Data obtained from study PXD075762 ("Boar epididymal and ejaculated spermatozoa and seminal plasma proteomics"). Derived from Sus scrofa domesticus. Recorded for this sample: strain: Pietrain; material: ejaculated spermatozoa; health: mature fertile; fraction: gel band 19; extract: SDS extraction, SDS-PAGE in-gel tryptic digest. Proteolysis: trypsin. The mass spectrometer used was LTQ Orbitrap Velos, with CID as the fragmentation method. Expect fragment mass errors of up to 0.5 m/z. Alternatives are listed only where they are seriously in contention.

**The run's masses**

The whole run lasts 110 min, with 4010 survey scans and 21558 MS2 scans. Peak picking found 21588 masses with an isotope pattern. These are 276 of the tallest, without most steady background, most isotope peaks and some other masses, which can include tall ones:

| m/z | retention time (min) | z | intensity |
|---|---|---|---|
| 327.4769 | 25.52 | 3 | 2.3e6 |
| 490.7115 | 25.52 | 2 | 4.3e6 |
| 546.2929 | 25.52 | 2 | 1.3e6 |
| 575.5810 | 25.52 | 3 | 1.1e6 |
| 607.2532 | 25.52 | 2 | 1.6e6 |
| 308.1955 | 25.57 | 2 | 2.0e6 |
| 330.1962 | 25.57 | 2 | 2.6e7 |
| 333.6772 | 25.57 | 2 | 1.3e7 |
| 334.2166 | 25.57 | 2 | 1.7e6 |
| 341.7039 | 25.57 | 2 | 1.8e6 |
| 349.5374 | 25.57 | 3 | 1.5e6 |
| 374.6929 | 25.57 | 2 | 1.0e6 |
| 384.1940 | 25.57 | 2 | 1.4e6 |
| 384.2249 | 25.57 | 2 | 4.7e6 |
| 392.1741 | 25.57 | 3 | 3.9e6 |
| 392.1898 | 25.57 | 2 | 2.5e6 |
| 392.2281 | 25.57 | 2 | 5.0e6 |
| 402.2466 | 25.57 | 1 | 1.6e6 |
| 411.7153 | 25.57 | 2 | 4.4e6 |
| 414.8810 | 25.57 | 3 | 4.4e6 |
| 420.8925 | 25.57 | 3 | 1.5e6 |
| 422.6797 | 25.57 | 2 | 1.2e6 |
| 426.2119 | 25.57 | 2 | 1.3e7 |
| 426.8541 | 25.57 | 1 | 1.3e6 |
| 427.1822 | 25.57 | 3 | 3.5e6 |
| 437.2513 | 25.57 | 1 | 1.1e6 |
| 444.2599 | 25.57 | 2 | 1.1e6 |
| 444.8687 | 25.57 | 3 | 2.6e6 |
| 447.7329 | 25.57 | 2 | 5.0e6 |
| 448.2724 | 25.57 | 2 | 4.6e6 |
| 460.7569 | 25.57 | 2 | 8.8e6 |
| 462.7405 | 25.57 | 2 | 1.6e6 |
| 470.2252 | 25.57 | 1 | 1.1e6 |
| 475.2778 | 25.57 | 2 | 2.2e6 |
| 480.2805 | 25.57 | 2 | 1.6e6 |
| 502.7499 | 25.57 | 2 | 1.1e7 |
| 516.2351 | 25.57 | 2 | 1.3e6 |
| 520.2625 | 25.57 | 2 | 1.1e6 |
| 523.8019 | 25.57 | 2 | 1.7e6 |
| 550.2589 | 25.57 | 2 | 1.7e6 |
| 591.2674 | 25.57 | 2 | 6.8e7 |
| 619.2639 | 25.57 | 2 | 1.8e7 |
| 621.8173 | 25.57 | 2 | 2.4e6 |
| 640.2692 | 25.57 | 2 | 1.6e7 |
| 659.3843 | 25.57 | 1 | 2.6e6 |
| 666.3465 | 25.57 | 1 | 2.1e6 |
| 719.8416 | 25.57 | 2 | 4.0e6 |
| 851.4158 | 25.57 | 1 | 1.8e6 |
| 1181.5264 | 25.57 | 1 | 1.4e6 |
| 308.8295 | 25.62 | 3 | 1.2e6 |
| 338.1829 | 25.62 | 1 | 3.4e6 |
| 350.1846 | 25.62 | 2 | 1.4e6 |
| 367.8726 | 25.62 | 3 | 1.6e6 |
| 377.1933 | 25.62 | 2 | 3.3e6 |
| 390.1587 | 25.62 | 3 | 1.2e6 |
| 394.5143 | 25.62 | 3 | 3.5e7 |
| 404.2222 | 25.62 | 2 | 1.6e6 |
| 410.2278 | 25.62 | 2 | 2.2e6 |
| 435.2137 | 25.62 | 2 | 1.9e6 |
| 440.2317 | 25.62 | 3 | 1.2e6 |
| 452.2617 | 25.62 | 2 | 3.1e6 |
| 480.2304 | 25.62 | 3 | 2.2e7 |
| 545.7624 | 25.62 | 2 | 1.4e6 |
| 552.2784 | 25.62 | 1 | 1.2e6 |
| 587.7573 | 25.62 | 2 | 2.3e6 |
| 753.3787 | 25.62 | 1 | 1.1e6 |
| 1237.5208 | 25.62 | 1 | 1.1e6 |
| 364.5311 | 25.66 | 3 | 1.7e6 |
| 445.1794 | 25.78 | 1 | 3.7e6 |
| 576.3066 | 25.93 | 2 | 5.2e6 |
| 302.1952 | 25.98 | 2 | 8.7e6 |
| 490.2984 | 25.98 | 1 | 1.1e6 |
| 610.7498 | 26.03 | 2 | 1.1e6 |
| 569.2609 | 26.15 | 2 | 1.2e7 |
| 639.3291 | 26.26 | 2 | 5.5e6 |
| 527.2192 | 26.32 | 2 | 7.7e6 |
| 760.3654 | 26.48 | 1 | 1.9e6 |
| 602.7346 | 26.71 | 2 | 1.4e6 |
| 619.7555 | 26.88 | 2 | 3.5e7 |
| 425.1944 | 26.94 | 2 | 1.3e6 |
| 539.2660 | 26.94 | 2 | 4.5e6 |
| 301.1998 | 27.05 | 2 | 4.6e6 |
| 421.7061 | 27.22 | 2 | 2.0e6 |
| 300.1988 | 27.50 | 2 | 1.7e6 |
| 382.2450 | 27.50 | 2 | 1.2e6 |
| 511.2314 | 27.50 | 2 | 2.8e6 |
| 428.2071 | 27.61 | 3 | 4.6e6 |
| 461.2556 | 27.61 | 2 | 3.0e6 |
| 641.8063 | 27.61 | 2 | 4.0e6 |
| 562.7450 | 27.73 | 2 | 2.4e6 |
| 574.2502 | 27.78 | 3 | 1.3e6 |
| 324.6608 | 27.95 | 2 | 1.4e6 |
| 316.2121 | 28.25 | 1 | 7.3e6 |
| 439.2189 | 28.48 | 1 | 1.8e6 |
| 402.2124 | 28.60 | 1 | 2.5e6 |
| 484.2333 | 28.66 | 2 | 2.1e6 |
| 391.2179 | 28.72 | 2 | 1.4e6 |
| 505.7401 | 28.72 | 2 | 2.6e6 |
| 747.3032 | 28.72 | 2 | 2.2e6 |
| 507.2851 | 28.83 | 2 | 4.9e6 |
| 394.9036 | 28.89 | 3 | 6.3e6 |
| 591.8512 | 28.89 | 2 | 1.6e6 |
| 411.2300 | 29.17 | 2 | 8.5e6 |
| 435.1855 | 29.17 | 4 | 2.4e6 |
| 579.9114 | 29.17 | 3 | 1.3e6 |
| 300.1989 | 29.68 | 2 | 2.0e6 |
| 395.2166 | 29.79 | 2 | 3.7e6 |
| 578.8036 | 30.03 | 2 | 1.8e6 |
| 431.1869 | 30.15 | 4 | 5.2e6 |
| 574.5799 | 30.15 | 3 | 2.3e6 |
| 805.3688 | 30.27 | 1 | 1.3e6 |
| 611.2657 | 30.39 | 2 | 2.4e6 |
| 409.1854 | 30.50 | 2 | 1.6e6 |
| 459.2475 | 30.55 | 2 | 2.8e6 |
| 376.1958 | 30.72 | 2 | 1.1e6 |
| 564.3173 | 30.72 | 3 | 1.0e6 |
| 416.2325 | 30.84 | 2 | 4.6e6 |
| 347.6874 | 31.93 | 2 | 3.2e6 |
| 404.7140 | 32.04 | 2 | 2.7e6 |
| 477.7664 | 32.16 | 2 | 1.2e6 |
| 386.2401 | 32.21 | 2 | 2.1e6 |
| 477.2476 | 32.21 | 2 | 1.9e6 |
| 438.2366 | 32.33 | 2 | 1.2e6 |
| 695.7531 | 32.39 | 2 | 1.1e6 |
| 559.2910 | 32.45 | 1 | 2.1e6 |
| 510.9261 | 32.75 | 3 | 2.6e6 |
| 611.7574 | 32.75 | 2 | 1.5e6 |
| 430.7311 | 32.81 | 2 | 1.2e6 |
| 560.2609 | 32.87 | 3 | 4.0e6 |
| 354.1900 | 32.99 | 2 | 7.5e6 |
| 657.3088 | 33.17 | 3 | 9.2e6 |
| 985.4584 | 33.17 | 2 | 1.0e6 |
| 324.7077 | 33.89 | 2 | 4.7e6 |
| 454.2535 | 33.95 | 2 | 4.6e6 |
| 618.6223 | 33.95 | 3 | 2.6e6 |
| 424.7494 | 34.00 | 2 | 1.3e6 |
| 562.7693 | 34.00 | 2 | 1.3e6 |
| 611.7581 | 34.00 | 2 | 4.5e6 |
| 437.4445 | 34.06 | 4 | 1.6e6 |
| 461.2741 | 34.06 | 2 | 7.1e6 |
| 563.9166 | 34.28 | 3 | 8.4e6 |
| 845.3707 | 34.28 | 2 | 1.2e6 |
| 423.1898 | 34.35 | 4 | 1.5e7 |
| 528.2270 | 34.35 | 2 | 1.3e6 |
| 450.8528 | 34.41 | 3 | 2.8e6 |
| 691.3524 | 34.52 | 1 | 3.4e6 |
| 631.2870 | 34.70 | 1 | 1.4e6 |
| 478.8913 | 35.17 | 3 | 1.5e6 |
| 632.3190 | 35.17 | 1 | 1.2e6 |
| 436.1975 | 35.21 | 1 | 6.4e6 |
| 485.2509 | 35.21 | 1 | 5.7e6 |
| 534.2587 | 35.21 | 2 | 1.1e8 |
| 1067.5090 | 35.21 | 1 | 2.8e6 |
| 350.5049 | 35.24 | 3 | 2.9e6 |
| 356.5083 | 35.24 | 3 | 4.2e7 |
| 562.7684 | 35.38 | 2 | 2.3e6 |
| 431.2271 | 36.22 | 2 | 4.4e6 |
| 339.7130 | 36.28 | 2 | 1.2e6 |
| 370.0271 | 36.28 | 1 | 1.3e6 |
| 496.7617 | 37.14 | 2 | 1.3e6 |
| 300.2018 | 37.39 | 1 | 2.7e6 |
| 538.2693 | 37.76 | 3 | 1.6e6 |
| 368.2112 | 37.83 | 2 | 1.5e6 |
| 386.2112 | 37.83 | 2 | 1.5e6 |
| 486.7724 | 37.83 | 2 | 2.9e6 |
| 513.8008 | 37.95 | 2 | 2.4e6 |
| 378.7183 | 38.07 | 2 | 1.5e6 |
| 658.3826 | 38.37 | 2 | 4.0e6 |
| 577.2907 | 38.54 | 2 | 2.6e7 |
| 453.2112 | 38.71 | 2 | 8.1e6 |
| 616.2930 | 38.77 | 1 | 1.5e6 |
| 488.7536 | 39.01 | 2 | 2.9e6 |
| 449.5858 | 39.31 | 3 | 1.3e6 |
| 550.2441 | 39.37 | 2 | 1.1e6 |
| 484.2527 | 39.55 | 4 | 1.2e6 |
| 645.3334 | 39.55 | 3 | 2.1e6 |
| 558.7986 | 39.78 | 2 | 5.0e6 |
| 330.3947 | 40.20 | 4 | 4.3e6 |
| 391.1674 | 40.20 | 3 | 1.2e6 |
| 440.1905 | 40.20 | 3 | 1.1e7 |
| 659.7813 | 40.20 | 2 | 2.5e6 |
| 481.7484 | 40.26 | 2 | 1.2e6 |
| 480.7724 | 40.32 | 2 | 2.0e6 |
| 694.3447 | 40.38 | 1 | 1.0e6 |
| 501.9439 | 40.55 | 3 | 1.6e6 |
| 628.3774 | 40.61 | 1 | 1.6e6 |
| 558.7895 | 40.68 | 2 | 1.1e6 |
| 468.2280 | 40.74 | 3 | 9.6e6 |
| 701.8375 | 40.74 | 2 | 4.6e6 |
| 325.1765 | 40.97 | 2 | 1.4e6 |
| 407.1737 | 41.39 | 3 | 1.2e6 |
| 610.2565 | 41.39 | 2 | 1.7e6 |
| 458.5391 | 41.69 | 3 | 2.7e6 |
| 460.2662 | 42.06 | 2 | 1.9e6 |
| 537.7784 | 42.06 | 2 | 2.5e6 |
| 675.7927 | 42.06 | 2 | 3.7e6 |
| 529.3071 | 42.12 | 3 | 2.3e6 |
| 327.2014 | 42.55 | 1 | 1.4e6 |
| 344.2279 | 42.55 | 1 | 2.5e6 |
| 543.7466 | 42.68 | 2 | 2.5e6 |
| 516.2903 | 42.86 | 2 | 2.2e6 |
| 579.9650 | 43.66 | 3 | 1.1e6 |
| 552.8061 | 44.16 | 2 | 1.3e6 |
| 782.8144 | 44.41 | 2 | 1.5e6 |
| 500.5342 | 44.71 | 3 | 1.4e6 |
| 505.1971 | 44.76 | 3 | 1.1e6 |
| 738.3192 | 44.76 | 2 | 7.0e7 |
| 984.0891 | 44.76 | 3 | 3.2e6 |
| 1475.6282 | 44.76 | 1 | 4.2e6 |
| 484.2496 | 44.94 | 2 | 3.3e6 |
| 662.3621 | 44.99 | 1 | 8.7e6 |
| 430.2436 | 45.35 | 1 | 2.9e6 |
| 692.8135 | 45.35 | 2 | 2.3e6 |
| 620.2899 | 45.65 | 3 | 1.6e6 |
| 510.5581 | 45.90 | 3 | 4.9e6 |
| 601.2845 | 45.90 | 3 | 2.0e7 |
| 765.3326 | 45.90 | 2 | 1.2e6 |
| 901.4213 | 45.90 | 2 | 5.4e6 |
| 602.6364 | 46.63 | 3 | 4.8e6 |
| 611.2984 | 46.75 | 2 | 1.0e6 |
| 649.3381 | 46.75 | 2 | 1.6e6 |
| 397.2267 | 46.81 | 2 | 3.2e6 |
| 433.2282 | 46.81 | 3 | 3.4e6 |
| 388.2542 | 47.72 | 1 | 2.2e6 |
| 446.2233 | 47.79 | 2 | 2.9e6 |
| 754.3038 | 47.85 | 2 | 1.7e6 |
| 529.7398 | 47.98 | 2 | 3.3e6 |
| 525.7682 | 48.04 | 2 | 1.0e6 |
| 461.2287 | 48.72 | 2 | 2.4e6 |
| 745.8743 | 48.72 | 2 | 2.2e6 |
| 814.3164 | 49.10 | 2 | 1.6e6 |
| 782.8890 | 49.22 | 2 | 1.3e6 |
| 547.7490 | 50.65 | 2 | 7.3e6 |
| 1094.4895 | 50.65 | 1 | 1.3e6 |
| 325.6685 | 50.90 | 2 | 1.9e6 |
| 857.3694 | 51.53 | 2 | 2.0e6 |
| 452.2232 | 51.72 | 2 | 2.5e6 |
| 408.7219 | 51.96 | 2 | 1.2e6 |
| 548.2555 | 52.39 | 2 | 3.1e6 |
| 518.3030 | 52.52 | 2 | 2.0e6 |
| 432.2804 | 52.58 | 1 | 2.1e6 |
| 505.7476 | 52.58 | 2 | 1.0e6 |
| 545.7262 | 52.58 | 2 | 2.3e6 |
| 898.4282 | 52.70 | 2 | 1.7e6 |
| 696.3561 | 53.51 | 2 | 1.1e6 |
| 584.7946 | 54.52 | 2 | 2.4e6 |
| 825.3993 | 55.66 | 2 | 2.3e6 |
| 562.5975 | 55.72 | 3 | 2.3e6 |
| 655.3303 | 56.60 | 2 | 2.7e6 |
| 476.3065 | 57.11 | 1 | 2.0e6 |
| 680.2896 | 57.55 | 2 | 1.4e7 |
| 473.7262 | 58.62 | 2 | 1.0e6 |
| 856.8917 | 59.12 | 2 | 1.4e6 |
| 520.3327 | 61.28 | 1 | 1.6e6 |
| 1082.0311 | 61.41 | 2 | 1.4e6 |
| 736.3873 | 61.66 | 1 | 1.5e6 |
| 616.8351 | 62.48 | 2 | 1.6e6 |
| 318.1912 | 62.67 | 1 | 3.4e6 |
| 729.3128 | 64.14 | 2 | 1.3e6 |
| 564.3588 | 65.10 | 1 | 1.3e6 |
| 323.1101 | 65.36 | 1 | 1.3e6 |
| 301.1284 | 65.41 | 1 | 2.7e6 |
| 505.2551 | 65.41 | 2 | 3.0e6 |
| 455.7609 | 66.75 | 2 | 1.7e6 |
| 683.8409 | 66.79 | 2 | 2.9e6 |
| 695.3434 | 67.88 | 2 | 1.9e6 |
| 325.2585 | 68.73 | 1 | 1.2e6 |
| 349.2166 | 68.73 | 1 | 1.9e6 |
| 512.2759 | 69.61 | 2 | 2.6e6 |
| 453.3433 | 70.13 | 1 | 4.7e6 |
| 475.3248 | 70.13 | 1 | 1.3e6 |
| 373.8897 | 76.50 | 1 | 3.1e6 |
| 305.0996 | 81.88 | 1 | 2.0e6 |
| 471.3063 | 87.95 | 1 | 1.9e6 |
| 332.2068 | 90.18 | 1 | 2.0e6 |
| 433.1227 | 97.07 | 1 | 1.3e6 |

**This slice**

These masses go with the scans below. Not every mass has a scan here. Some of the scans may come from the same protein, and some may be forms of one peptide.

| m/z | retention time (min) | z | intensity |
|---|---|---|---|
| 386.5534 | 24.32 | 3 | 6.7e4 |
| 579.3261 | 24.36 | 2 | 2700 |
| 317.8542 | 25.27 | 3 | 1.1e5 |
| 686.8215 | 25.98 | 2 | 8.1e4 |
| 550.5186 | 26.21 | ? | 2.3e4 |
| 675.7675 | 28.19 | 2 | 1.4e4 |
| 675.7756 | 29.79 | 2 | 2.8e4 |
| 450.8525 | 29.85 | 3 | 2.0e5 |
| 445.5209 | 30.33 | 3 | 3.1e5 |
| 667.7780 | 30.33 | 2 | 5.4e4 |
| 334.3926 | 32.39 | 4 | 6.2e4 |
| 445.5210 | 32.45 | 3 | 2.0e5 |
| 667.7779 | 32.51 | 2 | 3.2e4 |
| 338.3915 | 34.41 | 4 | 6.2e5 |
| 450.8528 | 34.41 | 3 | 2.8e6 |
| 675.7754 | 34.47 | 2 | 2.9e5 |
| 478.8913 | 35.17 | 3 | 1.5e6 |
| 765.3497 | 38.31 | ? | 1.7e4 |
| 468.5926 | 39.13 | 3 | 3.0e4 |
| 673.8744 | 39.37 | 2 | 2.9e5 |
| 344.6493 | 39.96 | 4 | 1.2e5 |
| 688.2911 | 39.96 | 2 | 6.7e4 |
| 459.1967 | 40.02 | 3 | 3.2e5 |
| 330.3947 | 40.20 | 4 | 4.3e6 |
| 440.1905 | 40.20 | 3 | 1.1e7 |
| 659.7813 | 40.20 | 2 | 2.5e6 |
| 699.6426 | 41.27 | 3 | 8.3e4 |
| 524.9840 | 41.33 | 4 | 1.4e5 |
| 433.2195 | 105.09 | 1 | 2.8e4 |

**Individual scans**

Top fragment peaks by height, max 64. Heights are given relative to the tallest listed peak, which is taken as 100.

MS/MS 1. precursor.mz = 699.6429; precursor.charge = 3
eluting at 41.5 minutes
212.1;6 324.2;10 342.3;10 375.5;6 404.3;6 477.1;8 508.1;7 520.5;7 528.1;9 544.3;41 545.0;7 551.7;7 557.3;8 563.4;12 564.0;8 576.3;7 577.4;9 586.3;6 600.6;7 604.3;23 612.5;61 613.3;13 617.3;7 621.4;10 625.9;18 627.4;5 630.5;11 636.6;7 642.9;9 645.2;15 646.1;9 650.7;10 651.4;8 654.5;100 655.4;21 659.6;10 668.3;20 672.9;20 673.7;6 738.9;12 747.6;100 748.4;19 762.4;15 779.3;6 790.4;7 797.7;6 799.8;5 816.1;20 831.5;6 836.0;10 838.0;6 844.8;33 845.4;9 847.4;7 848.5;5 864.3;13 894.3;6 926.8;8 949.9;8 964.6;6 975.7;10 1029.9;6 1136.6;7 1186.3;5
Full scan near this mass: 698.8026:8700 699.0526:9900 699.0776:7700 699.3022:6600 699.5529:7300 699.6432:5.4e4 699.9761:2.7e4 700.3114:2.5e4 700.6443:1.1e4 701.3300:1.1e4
Annotation: 404.3 y4; 668.3 y6 +YT; 625.9 y10++; 654.5 y11++ +G; 747.6 y12++ +W; 816.1 y13++ +H; 544.3 y13+++; 844.8 y14++ +G; 563.4 y14+++; 612.5 y15+++ +F; 975.7 y16++ +D; 604.3 b5; 790.4 b6 +W; 926.8 b15++; 586.3 b5-H2O; 762.4 a6; 650.7 b10++ or y16+++
Peptide: FDFGHWGHC(+57.02)REYTSAAR
Certainty: 0.99
Protein: Sperm-associated acrosin inhibitor (P26461)

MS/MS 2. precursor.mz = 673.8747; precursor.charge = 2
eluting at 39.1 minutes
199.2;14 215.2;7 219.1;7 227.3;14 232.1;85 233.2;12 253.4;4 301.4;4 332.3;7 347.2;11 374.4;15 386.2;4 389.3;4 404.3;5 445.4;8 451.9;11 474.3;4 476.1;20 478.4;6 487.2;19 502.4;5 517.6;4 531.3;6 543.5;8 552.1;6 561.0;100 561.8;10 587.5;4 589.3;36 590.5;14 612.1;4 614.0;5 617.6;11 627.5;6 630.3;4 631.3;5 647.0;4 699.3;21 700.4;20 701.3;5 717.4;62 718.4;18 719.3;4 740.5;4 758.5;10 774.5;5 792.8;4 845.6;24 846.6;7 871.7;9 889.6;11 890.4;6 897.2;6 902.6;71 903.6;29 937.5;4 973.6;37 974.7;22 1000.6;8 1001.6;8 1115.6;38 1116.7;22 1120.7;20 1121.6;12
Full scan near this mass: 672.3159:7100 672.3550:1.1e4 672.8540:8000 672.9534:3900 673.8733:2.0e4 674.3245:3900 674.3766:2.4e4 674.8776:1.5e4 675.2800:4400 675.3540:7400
Annotation: 232.1 y2 +GR; 347.2 y3 +D; 589.3 y5 +LE; 717.4 y6 +Q; 845.6 y7 +K; 902.6 y8 +G; 451.9 y8++; 973.6 y9 +A; 1120.7 y10 +F; 561.0 y10++; 617.6 y11++ +I; 227.3 b2 +LI; 374.4 b3 +F; 445.4 b4 +A; 502.4 b5 +G; 758.5 b7 +KQ; 871.7 b8 +L; 1000.6 b9 +E; 1115.6 b10 +D; 215.2 y2-NH3; 699.3 y6-H2O; 740.5 b7-H2O; 199.2 a2; 474.3 a5; 590.5 y5 13C; 718.4 y6 13C; 846.6 y7 13C; 903.6 y8 13C; 974.7 y9 13C; 1116.7 b10 13C; 1121.6 y10 13C
Peptide: LIFAGKQLEDGR
Certainty: 0.50
Also possible: LLFAGKQLEDGR [0.50]
These differ only by I and L, which have the same mass.
Protein: Polyubiquitin-C (UBC, P0CG68) (or a close relative)

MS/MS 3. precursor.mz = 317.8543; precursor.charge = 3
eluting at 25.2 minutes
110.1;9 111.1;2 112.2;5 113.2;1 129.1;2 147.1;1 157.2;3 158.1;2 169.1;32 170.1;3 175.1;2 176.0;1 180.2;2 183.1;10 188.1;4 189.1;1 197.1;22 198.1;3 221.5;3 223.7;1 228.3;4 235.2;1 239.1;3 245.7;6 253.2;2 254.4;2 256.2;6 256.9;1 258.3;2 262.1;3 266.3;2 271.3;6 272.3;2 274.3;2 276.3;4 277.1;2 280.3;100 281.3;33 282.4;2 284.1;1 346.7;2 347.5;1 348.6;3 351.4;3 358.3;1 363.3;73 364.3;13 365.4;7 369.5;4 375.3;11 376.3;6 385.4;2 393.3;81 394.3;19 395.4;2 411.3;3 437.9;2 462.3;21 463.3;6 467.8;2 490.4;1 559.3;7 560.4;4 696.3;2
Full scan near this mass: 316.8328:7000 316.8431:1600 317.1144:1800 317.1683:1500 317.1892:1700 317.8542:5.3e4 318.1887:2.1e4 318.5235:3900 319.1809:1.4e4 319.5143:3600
Annotation: 276.3 y2 +TR; 363.3 y3 +S; 462.3 y4 +V; 559.3 y5 +P; 280.3 y5++; 256.2 b2 +RV; 393.3 b3 +H; 245.7 b4++ +P; 157.2 y1-H2O; 375.3 b3-H2O; 228.3 a2; 197.1 b3++ or b5+++; 110.1 immonium H; 364.3 y3 13C; 394.3 b3 13C; 463.3 y4 13C
Peptide: RVHPVSTR
Certainty: 0.99
Protein: L-lactate dehydrogenase (LDHAL6B, A0A0K0KW08)

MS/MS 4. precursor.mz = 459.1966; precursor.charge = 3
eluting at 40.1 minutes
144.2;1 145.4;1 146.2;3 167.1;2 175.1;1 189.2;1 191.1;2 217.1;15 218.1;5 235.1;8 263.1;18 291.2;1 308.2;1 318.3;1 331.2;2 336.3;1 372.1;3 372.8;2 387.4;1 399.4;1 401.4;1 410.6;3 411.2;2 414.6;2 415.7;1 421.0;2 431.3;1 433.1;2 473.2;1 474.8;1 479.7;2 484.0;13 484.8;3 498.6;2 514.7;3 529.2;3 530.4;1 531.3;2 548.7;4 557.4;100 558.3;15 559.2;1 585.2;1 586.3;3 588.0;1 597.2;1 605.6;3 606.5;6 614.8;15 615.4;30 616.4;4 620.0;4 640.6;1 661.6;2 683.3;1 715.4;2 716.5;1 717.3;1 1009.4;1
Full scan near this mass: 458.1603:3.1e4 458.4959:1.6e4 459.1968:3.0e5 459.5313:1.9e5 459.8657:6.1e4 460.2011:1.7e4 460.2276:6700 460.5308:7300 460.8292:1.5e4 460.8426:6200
Compared with scan 1, the neutral mass is about 721.34 Da lighter. Shifted by that mass, divided by the ion's charge: that scan's y14++ to 484.0 (y7++ here), y15+++ to 372.1 (y8+++ here), y16++ to 614.8 (y9++ here).
Annotation: 529.2 y4; 715.4 y5 +W; 484.0 y7++ +GH(+57.02); 557.4 y8++ +F; 372.1 y8+++; 614.8 y9++ +D; 263.1 b2 +FD; 235.1 a2; 530.4 y4 13C
Peptide: FDFGH(+57.02)WGHC(+57.02)R
Certainty: 0.55
Also possible: FDFGHWGH(+57.02)C(+57.02)R [0.15]
The fragments leave the site open.
Protein: Sperm-associated acrosin inhibitor (P26461), if the peptide is right

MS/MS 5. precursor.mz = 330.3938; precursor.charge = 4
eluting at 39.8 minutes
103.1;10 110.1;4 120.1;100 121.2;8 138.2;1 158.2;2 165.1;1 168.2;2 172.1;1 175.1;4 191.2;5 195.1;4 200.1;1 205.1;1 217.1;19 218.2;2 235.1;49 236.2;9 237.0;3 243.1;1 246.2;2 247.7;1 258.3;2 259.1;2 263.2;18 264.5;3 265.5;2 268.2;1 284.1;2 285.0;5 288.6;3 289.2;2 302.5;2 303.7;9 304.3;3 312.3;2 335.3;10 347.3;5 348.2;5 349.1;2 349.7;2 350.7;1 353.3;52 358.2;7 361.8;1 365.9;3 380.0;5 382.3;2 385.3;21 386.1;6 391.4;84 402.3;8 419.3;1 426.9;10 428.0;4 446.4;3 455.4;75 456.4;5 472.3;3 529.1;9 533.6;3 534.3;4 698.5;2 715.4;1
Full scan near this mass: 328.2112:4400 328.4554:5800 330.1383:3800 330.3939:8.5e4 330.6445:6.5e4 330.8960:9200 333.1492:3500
Against scan 1, this peptide measures about 778.36 Da lighter. Moved by the same mass, divided by the ion's charge: scan 1's y12++ to 358.2 (y5++ here), y13++ to 426.9 (y6++ here), y14++ to 455.4 (y7++ here), y15+++ to 353.3 (y8+++ here).
Annotation: 175.1 y1 +R; 335.3 y2 +C(+57.02); 472.3 y3 +H; 358.2 y5++ +WG; 426.9 y6++ +H; 455.4 y7++ +G; 353.3 y8+++ +F; 391.4 y9+++ +D; 263.2 b2 +FD; 158.2 y1-NH3; 235.1 a2; 529.1 y8++ or y4; 110.1 immonium H; 120.1 immonium F
Peptide: FDFGHWGHC(+57.02)R
Certainty: 0.99
Protein: Sperm-associated acrosin inhibitor (P26461)

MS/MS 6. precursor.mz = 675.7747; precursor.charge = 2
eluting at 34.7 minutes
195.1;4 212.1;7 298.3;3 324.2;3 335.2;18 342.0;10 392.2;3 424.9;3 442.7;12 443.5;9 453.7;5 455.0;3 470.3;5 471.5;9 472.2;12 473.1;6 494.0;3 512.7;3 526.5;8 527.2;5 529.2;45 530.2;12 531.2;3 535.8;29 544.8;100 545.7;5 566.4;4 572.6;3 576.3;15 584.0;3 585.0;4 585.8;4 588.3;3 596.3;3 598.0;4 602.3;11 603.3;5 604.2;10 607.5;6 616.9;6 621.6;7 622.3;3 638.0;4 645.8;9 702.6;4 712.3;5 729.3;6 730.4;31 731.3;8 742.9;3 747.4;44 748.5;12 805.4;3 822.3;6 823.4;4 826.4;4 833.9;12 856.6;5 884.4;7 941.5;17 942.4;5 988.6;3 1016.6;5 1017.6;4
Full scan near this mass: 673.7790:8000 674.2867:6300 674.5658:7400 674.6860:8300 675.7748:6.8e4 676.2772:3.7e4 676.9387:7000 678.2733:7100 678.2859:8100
Compared with scan 5, this peptide measures about 31.99 Da heavier. The peaks in common include scan 5's y2 and y3. Shifted by that mass, divided by the ion's charge: that scan's y6++ to 442.7, y7++ to 471.5.
Annotation: 335.2 y2 +C(+57.02)R; 472.2 y3 +H; 529.2 y4 +G; 747.4 y5 +W(+31.99); 884.4 y6 +H; 442.7 y6++; 941.5 y7 +G; 471.5 y7++; 544.8 y8++ +F; 602.3 y9++ +D; 604.2 b5; 822.3 b6 +W(+31.99); 1016.6 b8 +GH; 392.2 b3-H2O; 576.3 a5; 530.2 y4 13C; 748.5 y5 13C; 823.4 b6 13C; 942.4 y7 13C; 1017.6 b8 13C
Peptide: FDFGHW(+31.99)GHC(+57.02)R
Certainty: 0.90
Protein: Sperm-associated acrosin inhibitor (P26461)

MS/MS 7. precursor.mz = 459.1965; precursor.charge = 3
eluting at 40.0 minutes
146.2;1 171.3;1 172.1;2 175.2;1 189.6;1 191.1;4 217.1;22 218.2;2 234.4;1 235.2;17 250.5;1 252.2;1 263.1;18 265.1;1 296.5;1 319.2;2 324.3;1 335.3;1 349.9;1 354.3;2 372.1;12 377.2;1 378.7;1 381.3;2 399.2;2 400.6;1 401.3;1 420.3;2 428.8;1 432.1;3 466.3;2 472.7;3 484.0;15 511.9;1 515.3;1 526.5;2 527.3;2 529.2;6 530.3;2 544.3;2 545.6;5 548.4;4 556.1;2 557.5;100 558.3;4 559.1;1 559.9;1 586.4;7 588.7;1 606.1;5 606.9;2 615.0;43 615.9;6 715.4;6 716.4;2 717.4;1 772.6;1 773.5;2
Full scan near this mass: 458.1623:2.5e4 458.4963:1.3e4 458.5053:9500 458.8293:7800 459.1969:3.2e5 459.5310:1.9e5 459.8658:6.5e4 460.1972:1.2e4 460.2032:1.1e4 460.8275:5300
Compared with scan 5, the neutral mass is about 57.02 Da heavier. Recurring here: scan 5's b2. Moved by the same mass, divided by the ion's charge: that scan's y3 to 529.2, y7++ to 484.0, y8+++ to 372.1.
Annotation: 529.2 y3 +H(+57.02)C(+57.02)R; 484.0 y7++; 557.5 y8++ +F; 372.1 y8+++; 615.0 y9++ +D; 263.1 b2 +FD; 235.2 a2; 530.3 y3 13C
Peptide: FDFGHWGH(+57.02)C(+57.02)R
Certainty: 0.55
Also possible: FDFGH(+57.02)WGHC(+57.02)R [0.20]
The fragments leave the site open.
Protein: Sperm-associated acrosin inhibitor (P26461), if the peptide is right

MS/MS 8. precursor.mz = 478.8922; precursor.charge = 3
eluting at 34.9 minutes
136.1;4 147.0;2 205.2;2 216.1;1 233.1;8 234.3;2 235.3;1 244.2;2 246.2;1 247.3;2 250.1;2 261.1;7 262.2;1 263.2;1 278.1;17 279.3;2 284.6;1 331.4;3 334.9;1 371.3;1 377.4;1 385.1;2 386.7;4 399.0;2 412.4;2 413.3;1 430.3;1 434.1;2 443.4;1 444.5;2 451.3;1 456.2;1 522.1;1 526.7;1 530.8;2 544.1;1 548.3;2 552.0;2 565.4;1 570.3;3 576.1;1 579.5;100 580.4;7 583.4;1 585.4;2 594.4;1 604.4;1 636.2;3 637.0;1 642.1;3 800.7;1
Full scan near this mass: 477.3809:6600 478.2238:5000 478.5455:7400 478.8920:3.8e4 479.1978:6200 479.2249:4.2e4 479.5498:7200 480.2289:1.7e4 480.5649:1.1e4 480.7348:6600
Annotation: 278.1 y2 +MK; 579.5 y5 +GML; 205.2 b2 +GM(+15.99); 261.1 y2-NH3; 580.4 y5 13C
Peptide: GM(+15.99)AGPPAGAEGMLMK at M+1
Certainty: 0.45
Protein: Nebulin-related-anchoring protein (NRAP, A0A8D1FTZ5), if the peptide is right

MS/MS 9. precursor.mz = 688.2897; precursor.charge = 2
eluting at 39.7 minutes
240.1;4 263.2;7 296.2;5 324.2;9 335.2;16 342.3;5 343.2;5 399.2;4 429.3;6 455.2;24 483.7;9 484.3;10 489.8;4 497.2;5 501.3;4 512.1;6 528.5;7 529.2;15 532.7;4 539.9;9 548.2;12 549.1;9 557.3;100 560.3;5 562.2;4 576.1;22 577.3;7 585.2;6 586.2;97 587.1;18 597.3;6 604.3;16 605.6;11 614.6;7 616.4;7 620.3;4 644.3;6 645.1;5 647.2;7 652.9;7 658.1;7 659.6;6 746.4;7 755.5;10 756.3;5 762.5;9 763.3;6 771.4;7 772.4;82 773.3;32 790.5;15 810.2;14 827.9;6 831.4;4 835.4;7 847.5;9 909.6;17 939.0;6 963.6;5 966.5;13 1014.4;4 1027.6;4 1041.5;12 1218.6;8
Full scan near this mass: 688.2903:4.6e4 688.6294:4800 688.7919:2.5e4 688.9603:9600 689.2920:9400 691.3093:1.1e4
Against scan 5, the neutral mass is about 57.02 Da heavier. Recurring here: scan 5's b2 and y2. Shifted by that mass, divided by the ion's charge: that scan's y3 to 529.2, y6++ to 455.2, y7++ to 483.7.
Annotation: 335.2 y2 +C(+57.02)R; 529.2 y3 +H(+57.02); 586.2 y4 +G; 772.4 y5 +W; 909.6 y6 +H; 455.2 y6++; 966.5 y7 +G; 483.7 y7++; 557.3 y8++ +F; 263.2 b2 +FD; 604.3 b5 +FGH; 790.5 b6 +W; 847.5 b7 +G; 1041.5 b8 +H(+57.02); 755.5 y5-NH3; 587.1 y4 13C; 756.3 y5-NH3 13C; 773.3 y5 13C
Peptide: FDFGHWGH(+57.02)C(+57.02)R
Certainty: 0.90
Protein: Sperm-associated acrosin inhibitor (P26461)

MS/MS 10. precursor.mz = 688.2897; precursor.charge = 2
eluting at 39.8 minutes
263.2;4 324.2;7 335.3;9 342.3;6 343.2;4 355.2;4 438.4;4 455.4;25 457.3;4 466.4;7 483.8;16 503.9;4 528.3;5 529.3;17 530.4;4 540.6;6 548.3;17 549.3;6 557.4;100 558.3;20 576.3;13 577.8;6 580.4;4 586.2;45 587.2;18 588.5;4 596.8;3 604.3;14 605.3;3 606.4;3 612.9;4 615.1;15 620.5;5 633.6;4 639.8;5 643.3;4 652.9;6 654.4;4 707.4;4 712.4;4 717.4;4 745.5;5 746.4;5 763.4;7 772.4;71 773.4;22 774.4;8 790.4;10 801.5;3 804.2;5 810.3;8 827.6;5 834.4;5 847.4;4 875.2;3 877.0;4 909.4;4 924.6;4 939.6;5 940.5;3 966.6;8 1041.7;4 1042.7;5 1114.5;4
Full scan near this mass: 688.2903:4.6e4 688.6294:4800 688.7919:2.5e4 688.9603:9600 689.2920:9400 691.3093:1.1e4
The same precursor as scan 9 and at about the same time. Shared peaks include that scan's y3, y4, y5, y6, y6++, y7, y7++ and y8++.
Annotation: 335.3 y2 +C(+57.02)R; 529.3 y3 +H(+57.02); 586.2 y4 +G; 772.4 y5 +W; 909.4 y6 +H; 455.4 y6++; 966.6 y7 +G; 483.8 y7++; 557.4 y8++ +F; 615.1 y9++ +D; 263.2 b2 +FD; 604.3 b5 +FGH; 790.4 b6 +W; 847.4 b7 +G; 576.3 a5; 530.4 y3 13C; 587.2 y4 13C; 605.3 b5 13C; 773.4 y5 13C
Peptide: FDFGHWGH(+57.02)C(+57.02)R
Certainty: 0.90
Protein: Sperm-associated acrosin inhibitor (P26461)

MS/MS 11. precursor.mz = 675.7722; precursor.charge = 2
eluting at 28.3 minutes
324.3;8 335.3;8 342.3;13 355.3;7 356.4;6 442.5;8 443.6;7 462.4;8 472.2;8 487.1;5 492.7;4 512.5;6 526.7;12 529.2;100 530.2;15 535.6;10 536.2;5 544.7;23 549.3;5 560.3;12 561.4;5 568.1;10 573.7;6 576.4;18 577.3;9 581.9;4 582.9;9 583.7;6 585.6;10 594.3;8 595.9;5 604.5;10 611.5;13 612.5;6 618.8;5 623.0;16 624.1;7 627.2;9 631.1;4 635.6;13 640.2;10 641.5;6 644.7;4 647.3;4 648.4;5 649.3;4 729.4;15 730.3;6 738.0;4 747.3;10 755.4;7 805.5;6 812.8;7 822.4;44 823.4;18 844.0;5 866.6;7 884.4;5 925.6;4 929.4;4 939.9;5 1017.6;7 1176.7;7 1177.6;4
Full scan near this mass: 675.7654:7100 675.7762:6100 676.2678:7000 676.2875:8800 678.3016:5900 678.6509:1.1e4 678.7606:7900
Same precursor as scan 6, but 6 min earlier. The peaks in common include scan 6's b5, b6, y2, y3, y4, y5, y6 and y8++.
Annotation: 335.3 y2 +C(+57.02)R; 472.2 y3 +H; 529.2 y4 +G; 747.3 y5 +W(+31.99); 884.4 y6 +H; 544.7 y8++ +FG; 604.5 b5; 822.4 b6 +W(+31.99); 1176.7 b9 +GHC(+57.02); 576.4 a5; 530.2 y4 13C; 823.4 b6 13C; 1177.6 b9 13C
Peptide: FDFGHW(+31.99)GHC(+57.02)R
Certainty: 0.90
Protein: Sperm-associated acrosin inhibitor (P26461)

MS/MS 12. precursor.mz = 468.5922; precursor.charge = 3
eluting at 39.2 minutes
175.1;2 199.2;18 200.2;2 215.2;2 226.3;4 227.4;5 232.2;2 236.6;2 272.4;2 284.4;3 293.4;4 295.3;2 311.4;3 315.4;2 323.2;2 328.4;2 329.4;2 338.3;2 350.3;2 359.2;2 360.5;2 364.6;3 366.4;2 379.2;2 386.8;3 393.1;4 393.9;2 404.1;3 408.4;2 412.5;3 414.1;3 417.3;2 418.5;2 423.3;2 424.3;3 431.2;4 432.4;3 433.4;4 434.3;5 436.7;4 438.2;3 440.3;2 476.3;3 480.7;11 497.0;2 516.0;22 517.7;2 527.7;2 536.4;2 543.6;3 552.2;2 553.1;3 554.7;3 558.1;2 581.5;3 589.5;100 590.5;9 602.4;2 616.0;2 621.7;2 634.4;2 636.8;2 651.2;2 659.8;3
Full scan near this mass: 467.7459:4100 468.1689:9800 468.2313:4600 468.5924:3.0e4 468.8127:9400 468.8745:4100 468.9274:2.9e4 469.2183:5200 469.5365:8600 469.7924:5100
Annotation: 175.1 y1 +R; 232.2 y2 +G; 404.1 y3 +D(+57.02); 480.7 y8++; 516.0 y9++ +A; 589.5 y10++ +F; 199.2 a2
Peptide: LIFAGKQLED(+57.02)GR
Certainty: 0.45
Also possible: LIFAGK(+57.02)QLEDGR [0.15]; LIFAGKQLE(+57.02)DGR [0.05]
The fragments leave the site open.
Protein: Polyubiquitin-C (UBC, P0CG68) (or a close relative), if the peptide is right

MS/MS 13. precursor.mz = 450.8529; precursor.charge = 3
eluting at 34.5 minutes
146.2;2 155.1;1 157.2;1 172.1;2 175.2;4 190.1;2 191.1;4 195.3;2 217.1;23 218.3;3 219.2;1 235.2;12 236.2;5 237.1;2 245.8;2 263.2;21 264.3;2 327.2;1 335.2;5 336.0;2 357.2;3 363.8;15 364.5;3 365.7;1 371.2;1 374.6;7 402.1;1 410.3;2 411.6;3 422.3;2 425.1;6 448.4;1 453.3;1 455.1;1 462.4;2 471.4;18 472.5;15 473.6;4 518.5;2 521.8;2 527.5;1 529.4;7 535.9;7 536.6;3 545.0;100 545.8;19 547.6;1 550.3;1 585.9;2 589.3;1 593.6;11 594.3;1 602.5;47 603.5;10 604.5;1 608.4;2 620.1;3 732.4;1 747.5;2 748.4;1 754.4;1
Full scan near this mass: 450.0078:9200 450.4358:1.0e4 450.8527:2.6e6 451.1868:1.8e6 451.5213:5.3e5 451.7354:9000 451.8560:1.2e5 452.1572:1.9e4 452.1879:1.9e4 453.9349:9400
The same neutral mass as scan 6, in a different charge state and at about the same time. Recurring here: that scan's y2, y4, y5, y7++, y8++ and y9++.
Annotation: 175.2 y1 +R; 335.2 y2 +C(+57.02); 529.4 y4 +GH; 747.5 y5 +W(+31.99); 471.4 y7++ +GH; 545.0 y8++ +F; 363.8 y8+++; 602.5 y9++ +D; 263.2 b2 +FD; 411.6 b6++; 235.2 a2; 593.6 y9-H2O++ or y9-NH3++; 748.4 y5 13C
Peptide: FDFGHW(+31.99)GHC(+57.02)R
Certainty: 0.90
Protein: Sperm-associated acrosin inhibitor (P26461)

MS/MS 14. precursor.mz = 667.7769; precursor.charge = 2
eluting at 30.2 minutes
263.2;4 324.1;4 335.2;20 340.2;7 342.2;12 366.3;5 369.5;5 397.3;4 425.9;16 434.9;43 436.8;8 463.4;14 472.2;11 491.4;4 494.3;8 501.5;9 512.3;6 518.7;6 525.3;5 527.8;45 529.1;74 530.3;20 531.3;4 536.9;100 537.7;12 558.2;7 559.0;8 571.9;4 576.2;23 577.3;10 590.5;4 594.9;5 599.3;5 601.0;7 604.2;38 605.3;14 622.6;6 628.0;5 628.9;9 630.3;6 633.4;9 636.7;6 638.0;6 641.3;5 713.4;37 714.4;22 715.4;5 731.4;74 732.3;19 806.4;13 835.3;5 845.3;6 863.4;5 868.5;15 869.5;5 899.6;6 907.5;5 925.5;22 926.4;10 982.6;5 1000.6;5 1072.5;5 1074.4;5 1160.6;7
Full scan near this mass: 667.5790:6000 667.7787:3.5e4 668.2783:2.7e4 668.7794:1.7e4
Against scan 5, this peptide measures about 15.99 Da heavier. The peaks in common include that scan's b2, y2 and y3. Shifted by that mass, divided by the ion's charge: that scan's y5++ to 366.3, y6++ to 434.9, y7++ to 463.4.
Annotation: 335.2 y2 +C(+57.02)R; 472.2 y3 +H; 529.1 y4 +G; 731.4 y5 +W(+15.99); 366.3 y5++; 868.5 y6 +H; 434.9 y6++; 925.5 y7 +G; 463.4 y7++; 1072.5 y8 +F; 536.9 y8++; 263.2 b2 +FD; 604.2 b5 +FGH; 806.4 b6 +W(+15.99); 863.4 b7 +G; 1000.6 b8 +H; 1160.6 b9 +C(+57.02); 512.3 y4-NH3; 845.3 b7-H2O; 982.6 b8-H2O; 576.2 a5; 530.3 y4 13C; 605.3 b5 13C; 732.3 y5 13C; 869.5 y6 13C; 926.4 y7 13C
Peptide: FDFGHW(+15.99)GHC(+57.02)R
Certainty: 0.90
Protein: Sperm-associated acrosin inhibitor (P26461)

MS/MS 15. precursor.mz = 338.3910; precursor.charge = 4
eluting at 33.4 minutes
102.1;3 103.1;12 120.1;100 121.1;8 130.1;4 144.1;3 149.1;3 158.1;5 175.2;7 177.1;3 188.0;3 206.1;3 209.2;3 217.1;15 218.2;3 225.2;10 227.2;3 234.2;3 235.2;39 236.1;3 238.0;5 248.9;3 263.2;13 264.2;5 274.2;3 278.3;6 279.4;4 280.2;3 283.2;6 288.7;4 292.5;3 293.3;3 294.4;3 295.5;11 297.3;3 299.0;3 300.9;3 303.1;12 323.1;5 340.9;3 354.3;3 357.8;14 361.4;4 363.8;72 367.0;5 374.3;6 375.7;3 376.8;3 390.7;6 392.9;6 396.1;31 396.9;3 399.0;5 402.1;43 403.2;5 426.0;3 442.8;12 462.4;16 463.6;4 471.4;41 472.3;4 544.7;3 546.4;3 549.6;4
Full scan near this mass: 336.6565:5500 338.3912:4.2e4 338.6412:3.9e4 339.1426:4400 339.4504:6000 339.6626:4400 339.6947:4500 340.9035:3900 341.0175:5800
The same neutral mass as scan 13, in a different charge state. Recurring here: that scan's b2, y1, y7++ and y8+++.
Annotation: 175.2 y1 +R; 442.8 y6++; 295.5 y6+++; 471.4 y7++ +G; 363.8 y8+++ +F; 402.1 y9+++ +D; 263.2 b2 +FD; 303.1 b5++ +FGH; 235.2 a2; 120.1 immonium F
Peptide: FDFGHW(+31.99)GHC(+57.02)R
Certainty: 0.85
Protein: Sperm-associated acrosin inhibitor (P26461)

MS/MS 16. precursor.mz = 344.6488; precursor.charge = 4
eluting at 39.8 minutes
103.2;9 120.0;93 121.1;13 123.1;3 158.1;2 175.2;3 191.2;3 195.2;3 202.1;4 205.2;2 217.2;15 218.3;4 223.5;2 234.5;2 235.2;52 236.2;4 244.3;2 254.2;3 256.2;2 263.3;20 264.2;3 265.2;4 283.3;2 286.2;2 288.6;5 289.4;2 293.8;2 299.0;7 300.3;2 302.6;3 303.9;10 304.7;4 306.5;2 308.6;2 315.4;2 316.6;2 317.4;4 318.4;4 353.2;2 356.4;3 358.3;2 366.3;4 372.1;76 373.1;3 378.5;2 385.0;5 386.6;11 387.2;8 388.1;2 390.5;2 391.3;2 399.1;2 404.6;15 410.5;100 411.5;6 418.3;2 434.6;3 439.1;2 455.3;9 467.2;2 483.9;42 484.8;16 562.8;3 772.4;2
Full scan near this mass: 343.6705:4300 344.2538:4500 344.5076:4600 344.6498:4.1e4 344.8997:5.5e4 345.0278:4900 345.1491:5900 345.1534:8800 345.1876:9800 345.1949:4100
The same neutral mass as scan 9, at another charge and at about the same time. The peaks in common include that scan's b2, y6++ and y7++.
Annotation: 175.2 y1 +R; 455.3 y6++; 303.9 y6+++; 483.9 y7++ +G; 372.1 y8+++ +F; 410.5 y9+++ +D; 263.3 b2 +FD; 467.2 b4 +FG; 302.6 b5++ +H; 235.2 a2; 386.6 y5++ or b6-H2O++; 120.0 immonium F
Peptide: FDFGHWGH(+57.02)C(+57.02)R
Certainty: 0.70
Protein: Sperm-associated acrosin inhibitor (P26461), if the peptide is right

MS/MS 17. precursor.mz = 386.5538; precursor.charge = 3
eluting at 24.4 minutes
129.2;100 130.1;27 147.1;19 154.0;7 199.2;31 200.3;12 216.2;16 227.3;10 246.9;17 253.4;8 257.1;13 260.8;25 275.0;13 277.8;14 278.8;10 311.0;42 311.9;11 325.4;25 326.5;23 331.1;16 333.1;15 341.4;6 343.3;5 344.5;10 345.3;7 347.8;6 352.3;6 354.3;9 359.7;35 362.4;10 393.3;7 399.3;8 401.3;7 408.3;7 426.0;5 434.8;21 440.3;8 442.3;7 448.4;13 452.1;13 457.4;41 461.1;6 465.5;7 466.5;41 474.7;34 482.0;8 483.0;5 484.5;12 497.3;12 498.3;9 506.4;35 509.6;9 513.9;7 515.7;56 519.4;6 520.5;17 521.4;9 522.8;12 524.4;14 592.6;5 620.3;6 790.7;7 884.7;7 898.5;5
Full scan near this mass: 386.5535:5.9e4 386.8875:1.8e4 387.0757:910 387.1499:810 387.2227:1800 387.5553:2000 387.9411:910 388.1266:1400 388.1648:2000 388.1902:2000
Annotation: 147.1 y1 +K; 275.0 y2 +K; 362.4 y3 +S; 466.5 y7++; 522.8 y8++ +I; 227.3 b2 +LI; 520.5 b4 +RH; 260.8 b4++; 325.4 b5++ +E; 442.3 b7++ +M(+15.99)S; 506.4 b8++ +K; 129.2 y1-H2O; 620.3 y5-H2O; 457.4 y7-H2O++; 513.9 y8-H2O++; 497.3 b8-H2O++; 199.2 a2
Peptide: LIRHEM(+15.99)SKK
Certainty: 0.99
Protein: Mitochondrial pyruvate carrier (MPC1, A0A4X1VW07)

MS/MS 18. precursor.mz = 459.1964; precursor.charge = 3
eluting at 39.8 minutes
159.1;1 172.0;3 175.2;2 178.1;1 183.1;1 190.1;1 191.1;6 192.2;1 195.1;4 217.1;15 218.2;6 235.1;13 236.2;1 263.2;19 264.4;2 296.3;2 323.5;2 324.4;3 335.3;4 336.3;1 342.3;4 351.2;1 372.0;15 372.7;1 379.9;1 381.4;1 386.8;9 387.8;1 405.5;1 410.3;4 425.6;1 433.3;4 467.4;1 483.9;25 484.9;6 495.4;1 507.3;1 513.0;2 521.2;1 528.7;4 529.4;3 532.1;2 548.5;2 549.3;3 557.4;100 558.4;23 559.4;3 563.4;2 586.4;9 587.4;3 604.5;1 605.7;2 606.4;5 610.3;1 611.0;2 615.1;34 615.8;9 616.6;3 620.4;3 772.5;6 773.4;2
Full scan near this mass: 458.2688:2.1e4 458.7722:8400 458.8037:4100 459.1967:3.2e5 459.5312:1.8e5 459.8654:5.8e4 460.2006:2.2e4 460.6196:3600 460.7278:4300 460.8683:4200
The same neutral mass as scan 9, at another charge and at about the same time. Shared peaks include that scan's b2, y2, y3, y4, y7++ and y8++.
Annotation: 335.3 y2 +C(+57.02)R; 529.4 y3 +H(+57.02); 586.4 y4 +G; 483.9 y7++ +GHW; 557.4 y8++ +F; 372.0 y8+++; 615.1 y9++ +D; 263.2 b2 +FD; 410.3 b3 +F; 235.1 a2; 386.8 y5++ or b6-H2O++; 587.4 y4 13C
Peptide: FDFGHWGH(+57.02)C(+57.02)R
Certainty: 0.75
Protein: Sperm-associated acrosin inhibitor (P26461), if the peptide is right

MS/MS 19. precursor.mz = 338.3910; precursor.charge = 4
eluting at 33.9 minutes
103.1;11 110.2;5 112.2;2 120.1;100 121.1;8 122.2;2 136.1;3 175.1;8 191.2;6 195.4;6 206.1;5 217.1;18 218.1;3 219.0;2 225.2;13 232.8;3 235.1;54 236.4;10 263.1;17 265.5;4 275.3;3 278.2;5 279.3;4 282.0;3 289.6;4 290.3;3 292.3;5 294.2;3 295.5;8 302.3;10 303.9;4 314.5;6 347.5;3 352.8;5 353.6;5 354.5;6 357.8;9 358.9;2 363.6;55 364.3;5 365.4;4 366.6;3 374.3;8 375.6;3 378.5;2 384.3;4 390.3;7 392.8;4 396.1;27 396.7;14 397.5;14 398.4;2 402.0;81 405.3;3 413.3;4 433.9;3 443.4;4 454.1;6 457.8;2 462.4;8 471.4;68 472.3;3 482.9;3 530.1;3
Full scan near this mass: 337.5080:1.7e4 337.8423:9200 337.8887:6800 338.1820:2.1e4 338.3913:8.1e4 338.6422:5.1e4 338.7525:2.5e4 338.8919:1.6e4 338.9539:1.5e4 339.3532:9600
Same precursor as scan 15 and at about the same time. The peaks in common include that scan's b2, y1, y6+++, y7++, y8+++ and y9+++.
Annotation: 175.1 y1 +R; 295.5 y6+++; 471.4 y7++ +G; 363.6 y8+++ +F; 402.0 y9+++ +D; 263.1 b2 +FD; 235.1 a2; 120.1 immonium F
Peptide: FDFGHW(+31.99)GHC(+57.02)R
Certainty: 0.85
Protein: Sperm-associated acrosin inhibitor (P26461)

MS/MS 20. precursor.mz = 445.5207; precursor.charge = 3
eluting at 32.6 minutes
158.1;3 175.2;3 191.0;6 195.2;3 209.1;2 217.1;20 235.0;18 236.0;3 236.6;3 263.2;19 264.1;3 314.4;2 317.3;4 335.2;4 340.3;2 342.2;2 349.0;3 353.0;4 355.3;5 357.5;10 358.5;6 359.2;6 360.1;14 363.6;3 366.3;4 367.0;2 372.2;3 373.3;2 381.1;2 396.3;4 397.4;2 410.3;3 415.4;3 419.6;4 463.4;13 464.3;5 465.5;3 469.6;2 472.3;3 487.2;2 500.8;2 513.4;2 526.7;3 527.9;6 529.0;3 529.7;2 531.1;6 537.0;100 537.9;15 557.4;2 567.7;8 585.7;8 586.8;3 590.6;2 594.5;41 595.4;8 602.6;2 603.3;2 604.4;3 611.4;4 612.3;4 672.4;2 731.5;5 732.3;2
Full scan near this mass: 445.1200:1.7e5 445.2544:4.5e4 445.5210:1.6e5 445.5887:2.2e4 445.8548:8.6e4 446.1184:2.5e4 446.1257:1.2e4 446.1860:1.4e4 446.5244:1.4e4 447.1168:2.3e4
Same neutral mass as scan 14, at another charge, but 2 min later. The peaks in common include that scan's b2, b5, y2, y3, y5, y5++, y7++ and y8++.
Annotation: 175.2 y1 +R; 335.2 y2 +C(+57.02); 472.3 y3 +H; 731.5 y5 +W(+15.99)G; 366.3 y5++; 463.4 y7++ +GH; 537.0 y8++ +F; 594.5 y9++ +D; 263.2 b2 +FD; 410.3 b3 +F; 604.4 b5 +GH; 235.0 a2; 732.3 y5 13C
Peptide: FDFGHW(+15.99)GHC(+57.02)R
Certainty: 0.85
Protein: Sperm-associated acrosin inhibitor (P26461)

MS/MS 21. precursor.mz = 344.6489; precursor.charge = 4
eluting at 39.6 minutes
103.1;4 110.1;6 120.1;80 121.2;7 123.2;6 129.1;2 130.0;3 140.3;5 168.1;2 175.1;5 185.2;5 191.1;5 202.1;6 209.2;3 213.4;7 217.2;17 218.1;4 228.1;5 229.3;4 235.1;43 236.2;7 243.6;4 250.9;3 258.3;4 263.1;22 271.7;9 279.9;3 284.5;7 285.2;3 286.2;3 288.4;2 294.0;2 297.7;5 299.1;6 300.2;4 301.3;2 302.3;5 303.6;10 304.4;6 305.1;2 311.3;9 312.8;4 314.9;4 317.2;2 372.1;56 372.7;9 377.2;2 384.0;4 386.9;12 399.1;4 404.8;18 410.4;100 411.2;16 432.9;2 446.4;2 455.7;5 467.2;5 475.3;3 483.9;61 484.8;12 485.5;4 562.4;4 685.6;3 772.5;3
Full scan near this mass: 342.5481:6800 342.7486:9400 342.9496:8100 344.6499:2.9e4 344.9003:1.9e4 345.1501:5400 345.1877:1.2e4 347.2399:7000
Against scan 5, the neutral mass is about 57.02 Da heavier. Shared peaks include that scan's b2 and y1. Shifted by that mass, divided by the ion's charge: scan 5's y7++ to 483.9, y8+++ to 372.1.
Annotation: 175.1 y1 +R; 483.9 y7++; 372.1 y8+++ +F; 263.1 b2 +FD; 467.2 b4 +FG; 235.1 a2; 386.9 y5++ or b6-H2O++; 410.4 y9+++ or b3; 110.1 immonium H; 120.1 immonium F
Peptide: FDFGHWGH(+57.02)C(+57.02)R
Certainty: 0.65
Also possible: FDFGH(+57.02)WGHC(+57.02)R [0.05]
The fragments leave the site open.
Protein: Sperm-associated acrosin inhibitor (P26461), if the peptide is right

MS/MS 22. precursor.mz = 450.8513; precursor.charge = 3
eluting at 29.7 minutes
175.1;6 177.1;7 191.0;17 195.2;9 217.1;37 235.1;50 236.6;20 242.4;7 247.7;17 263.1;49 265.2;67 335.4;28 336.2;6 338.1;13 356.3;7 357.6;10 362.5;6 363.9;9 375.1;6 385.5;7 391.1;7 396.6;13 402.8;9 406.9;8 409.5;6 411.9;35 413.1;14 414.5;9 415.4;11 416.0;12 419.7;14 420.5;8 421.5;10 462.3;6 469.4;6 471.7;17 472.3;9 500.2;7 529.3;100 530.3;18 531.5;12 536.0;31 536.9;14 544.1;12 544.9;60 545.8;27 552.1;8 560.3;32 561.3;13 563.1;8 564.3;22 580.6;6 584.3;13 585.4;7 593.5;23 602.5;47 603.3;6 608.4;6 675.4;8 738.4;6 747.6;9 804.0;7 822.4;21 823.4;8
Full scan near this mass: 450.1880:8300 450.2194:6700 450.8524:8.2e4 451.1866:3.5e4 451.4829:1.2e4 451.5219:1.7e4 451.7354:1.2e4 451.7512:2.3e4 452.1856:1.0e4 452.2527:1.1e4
The same neutral mass as scan 11, in a different charge state. Shared peaks include that scan's b6, y2, y3, y4, y5 and y8++.
Annotation: 175.1 y1 +R; 335.4 y2 +C(+57.02); 472.3 y3 +H; 236.6 y3++; 529.3 y4 +G; 265.2 y4++; 747.6 y5 +W(+31.99); 544.9 y8++ +FGH; 602.5 y9++ +D; 263.1 b2 +FD; 822.4 b6; 411.9 b6++; 402.8 b6-H2O++; 235.1 a2; 530.3 y4 13C; 823.4 b6 13C
Peptide: FDFGHW(+31.99)GHC(+57.02)R
Certainty: 0.85
Protein: Sperm-associated acrosin inhibitor (P26461)

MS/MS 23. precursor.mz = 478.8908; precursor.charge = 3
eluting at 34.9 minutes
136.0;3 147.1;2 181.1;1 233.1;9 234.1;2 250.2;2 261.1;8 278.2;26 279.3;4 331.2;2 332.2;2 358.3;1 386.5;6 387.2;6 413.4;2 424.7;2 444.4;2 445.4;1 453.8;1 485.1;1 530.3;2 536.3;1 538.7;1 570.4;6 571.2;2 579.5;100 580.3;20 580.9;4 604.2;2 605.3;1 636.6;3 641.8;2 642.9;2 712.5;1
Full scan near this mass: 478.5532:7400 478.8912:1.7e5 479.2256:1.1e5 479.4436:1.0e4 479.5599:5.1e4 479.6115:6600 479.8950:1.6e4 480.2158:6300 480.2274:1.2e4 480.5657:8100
Annotation: none
Peptide: no peptide assigned

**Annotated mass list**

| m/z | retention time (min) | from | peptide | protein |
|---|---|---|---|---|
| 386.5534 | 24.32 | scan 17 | LIRHEM(+15.99)SKK | MPC1 |
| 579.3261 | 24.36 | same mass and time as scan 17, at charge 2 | LIRHEM(+15.99)SKK | MPC1 |
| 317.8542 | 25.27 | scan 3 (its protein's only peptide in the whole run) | RVHPVSTR | LDHAL6B (rests on one peptide) |
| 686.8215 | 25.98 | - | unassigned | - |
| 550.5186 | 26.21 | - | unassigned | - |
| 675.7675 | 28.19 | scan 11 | FDFGHW(+31.99)GHC(+57.02)R | Sperm-associated acrosin inhibitor (P26461) |
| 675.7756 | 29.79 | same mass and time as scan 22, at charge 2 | FDFGHW(+31.99)GHC(+57.02)R | Sperm-associated acrosin inhibitor (P26461) |
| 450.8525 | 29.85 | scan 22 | FDFGHW(+31.99)GHC(+57.02)R | Sperm-associated acrosin inhibitor (P26461) |
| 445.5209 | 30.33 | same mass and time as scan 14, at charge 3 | FDFGHW(+15.99)GHC(+57.02)R | Sperm-associated acrosin inhibitor (P26461) |
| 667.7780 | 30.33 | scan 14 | FDFGHW(+15.99)GHC(+57.02)R | Sperm-associated acrosin inhibitor (P26461) |
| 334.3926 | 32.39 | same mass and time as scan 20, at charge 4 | FDFGHW(+15.99)GHC(+57.02)R | Sperm-associated acrosin inhibitor (P26461) |
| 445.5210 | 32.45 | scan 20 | FDFGHW(+15.99)GHC(+57.02)R | Sperm-associated acrosin inhibitor (P26461) |
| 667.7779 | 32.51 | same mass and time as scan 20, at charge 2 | FDFGHW(+15.99)GHC(+57.02)R | Sperm-associated acrosin inhibitor (P26461) |
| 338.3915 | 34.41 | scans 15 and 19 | FDFGHW(+31.99)GHC(+57.02)R | Sperm-associated acrosin inhibitor (P26461) |
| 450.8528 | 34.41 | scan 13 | FDFGHW(+31.99)GHC(+57.02)R | Sperm-associated acrosin inhibitor (P26461) |
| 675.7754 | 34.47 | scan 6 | FDFGHW(+31.99)GHC(+57.02)R | Sperm-associated acrosin inhibitor (P26461) |
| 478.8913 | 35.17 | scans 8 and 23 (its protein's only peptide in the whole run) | GM(+15.99)AGPPAGAEGMLMK at M+1 (only a guess) | NRAP, if the peptide is right (rests on one peptide) |
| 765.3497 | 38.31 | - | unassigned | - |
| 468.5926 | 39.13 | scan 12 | LIFAGKQLED(+57.02)GR (only a guess) | UBC (or a close relative), if the peptide is right |
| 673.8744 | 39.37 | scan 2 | LIFAGKQLEDGR (I or L uncertain) | UBC (or a close relative) |
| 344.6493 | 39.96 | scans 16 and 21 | FDFGHWGH(+57.02)C(+57.02)R (uncertain) | Sperm-associated acrosin inhibitor (P26461), if the peptide is right |
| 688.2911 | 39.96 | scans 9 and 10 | FDFGHWGH(+57.02)C(+57.02)R | Sperm-associated acrosin inhibitor (P26461) |
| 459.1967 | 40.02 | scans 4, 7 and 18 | FDFGHWGH(+57.02)C(+57.02)R (uncertain) | Sperm-associated acrosin inhibitor (P26461), if the peptide is right |
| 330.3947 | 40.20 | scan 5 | FDFGHWGHC(+57.02)R | Sperm-associated acrosin inhibitor (P26461) |
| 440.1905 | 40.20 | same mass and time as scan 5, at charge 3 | FDFGHWGHC(+57.02)R | Sperm-associated acrosin inhibitor (P26461) |
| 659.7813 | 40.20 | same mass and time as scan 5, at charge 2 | FDFGHWGHC(+57.02)R | Sperm-associated acrosin inhibitor (P26461) |
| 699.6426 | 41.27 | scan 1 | FDFGHWGHC(+57.02)REYTSAAR | Sperm-associated acrosin inhibitor (P26461) |
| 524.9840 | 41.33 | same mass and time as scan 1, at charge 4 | FDFGHWGHC(+57.02)REYTSAAR | Sperm-associated acrosin inhibitor (P26461) |
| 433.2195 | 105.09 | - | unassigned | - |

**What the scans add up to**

- Scans 1, 5, 6, 9, 10, 11, 13, 14, 15, 19, 20 and 22: 2 peptides of Sperm-associated acrosin inhibitor (P26461). These scans cover residues 80-96 of its 97 residues. Scans 4, 7, 16, 18 and 21 may belong here too.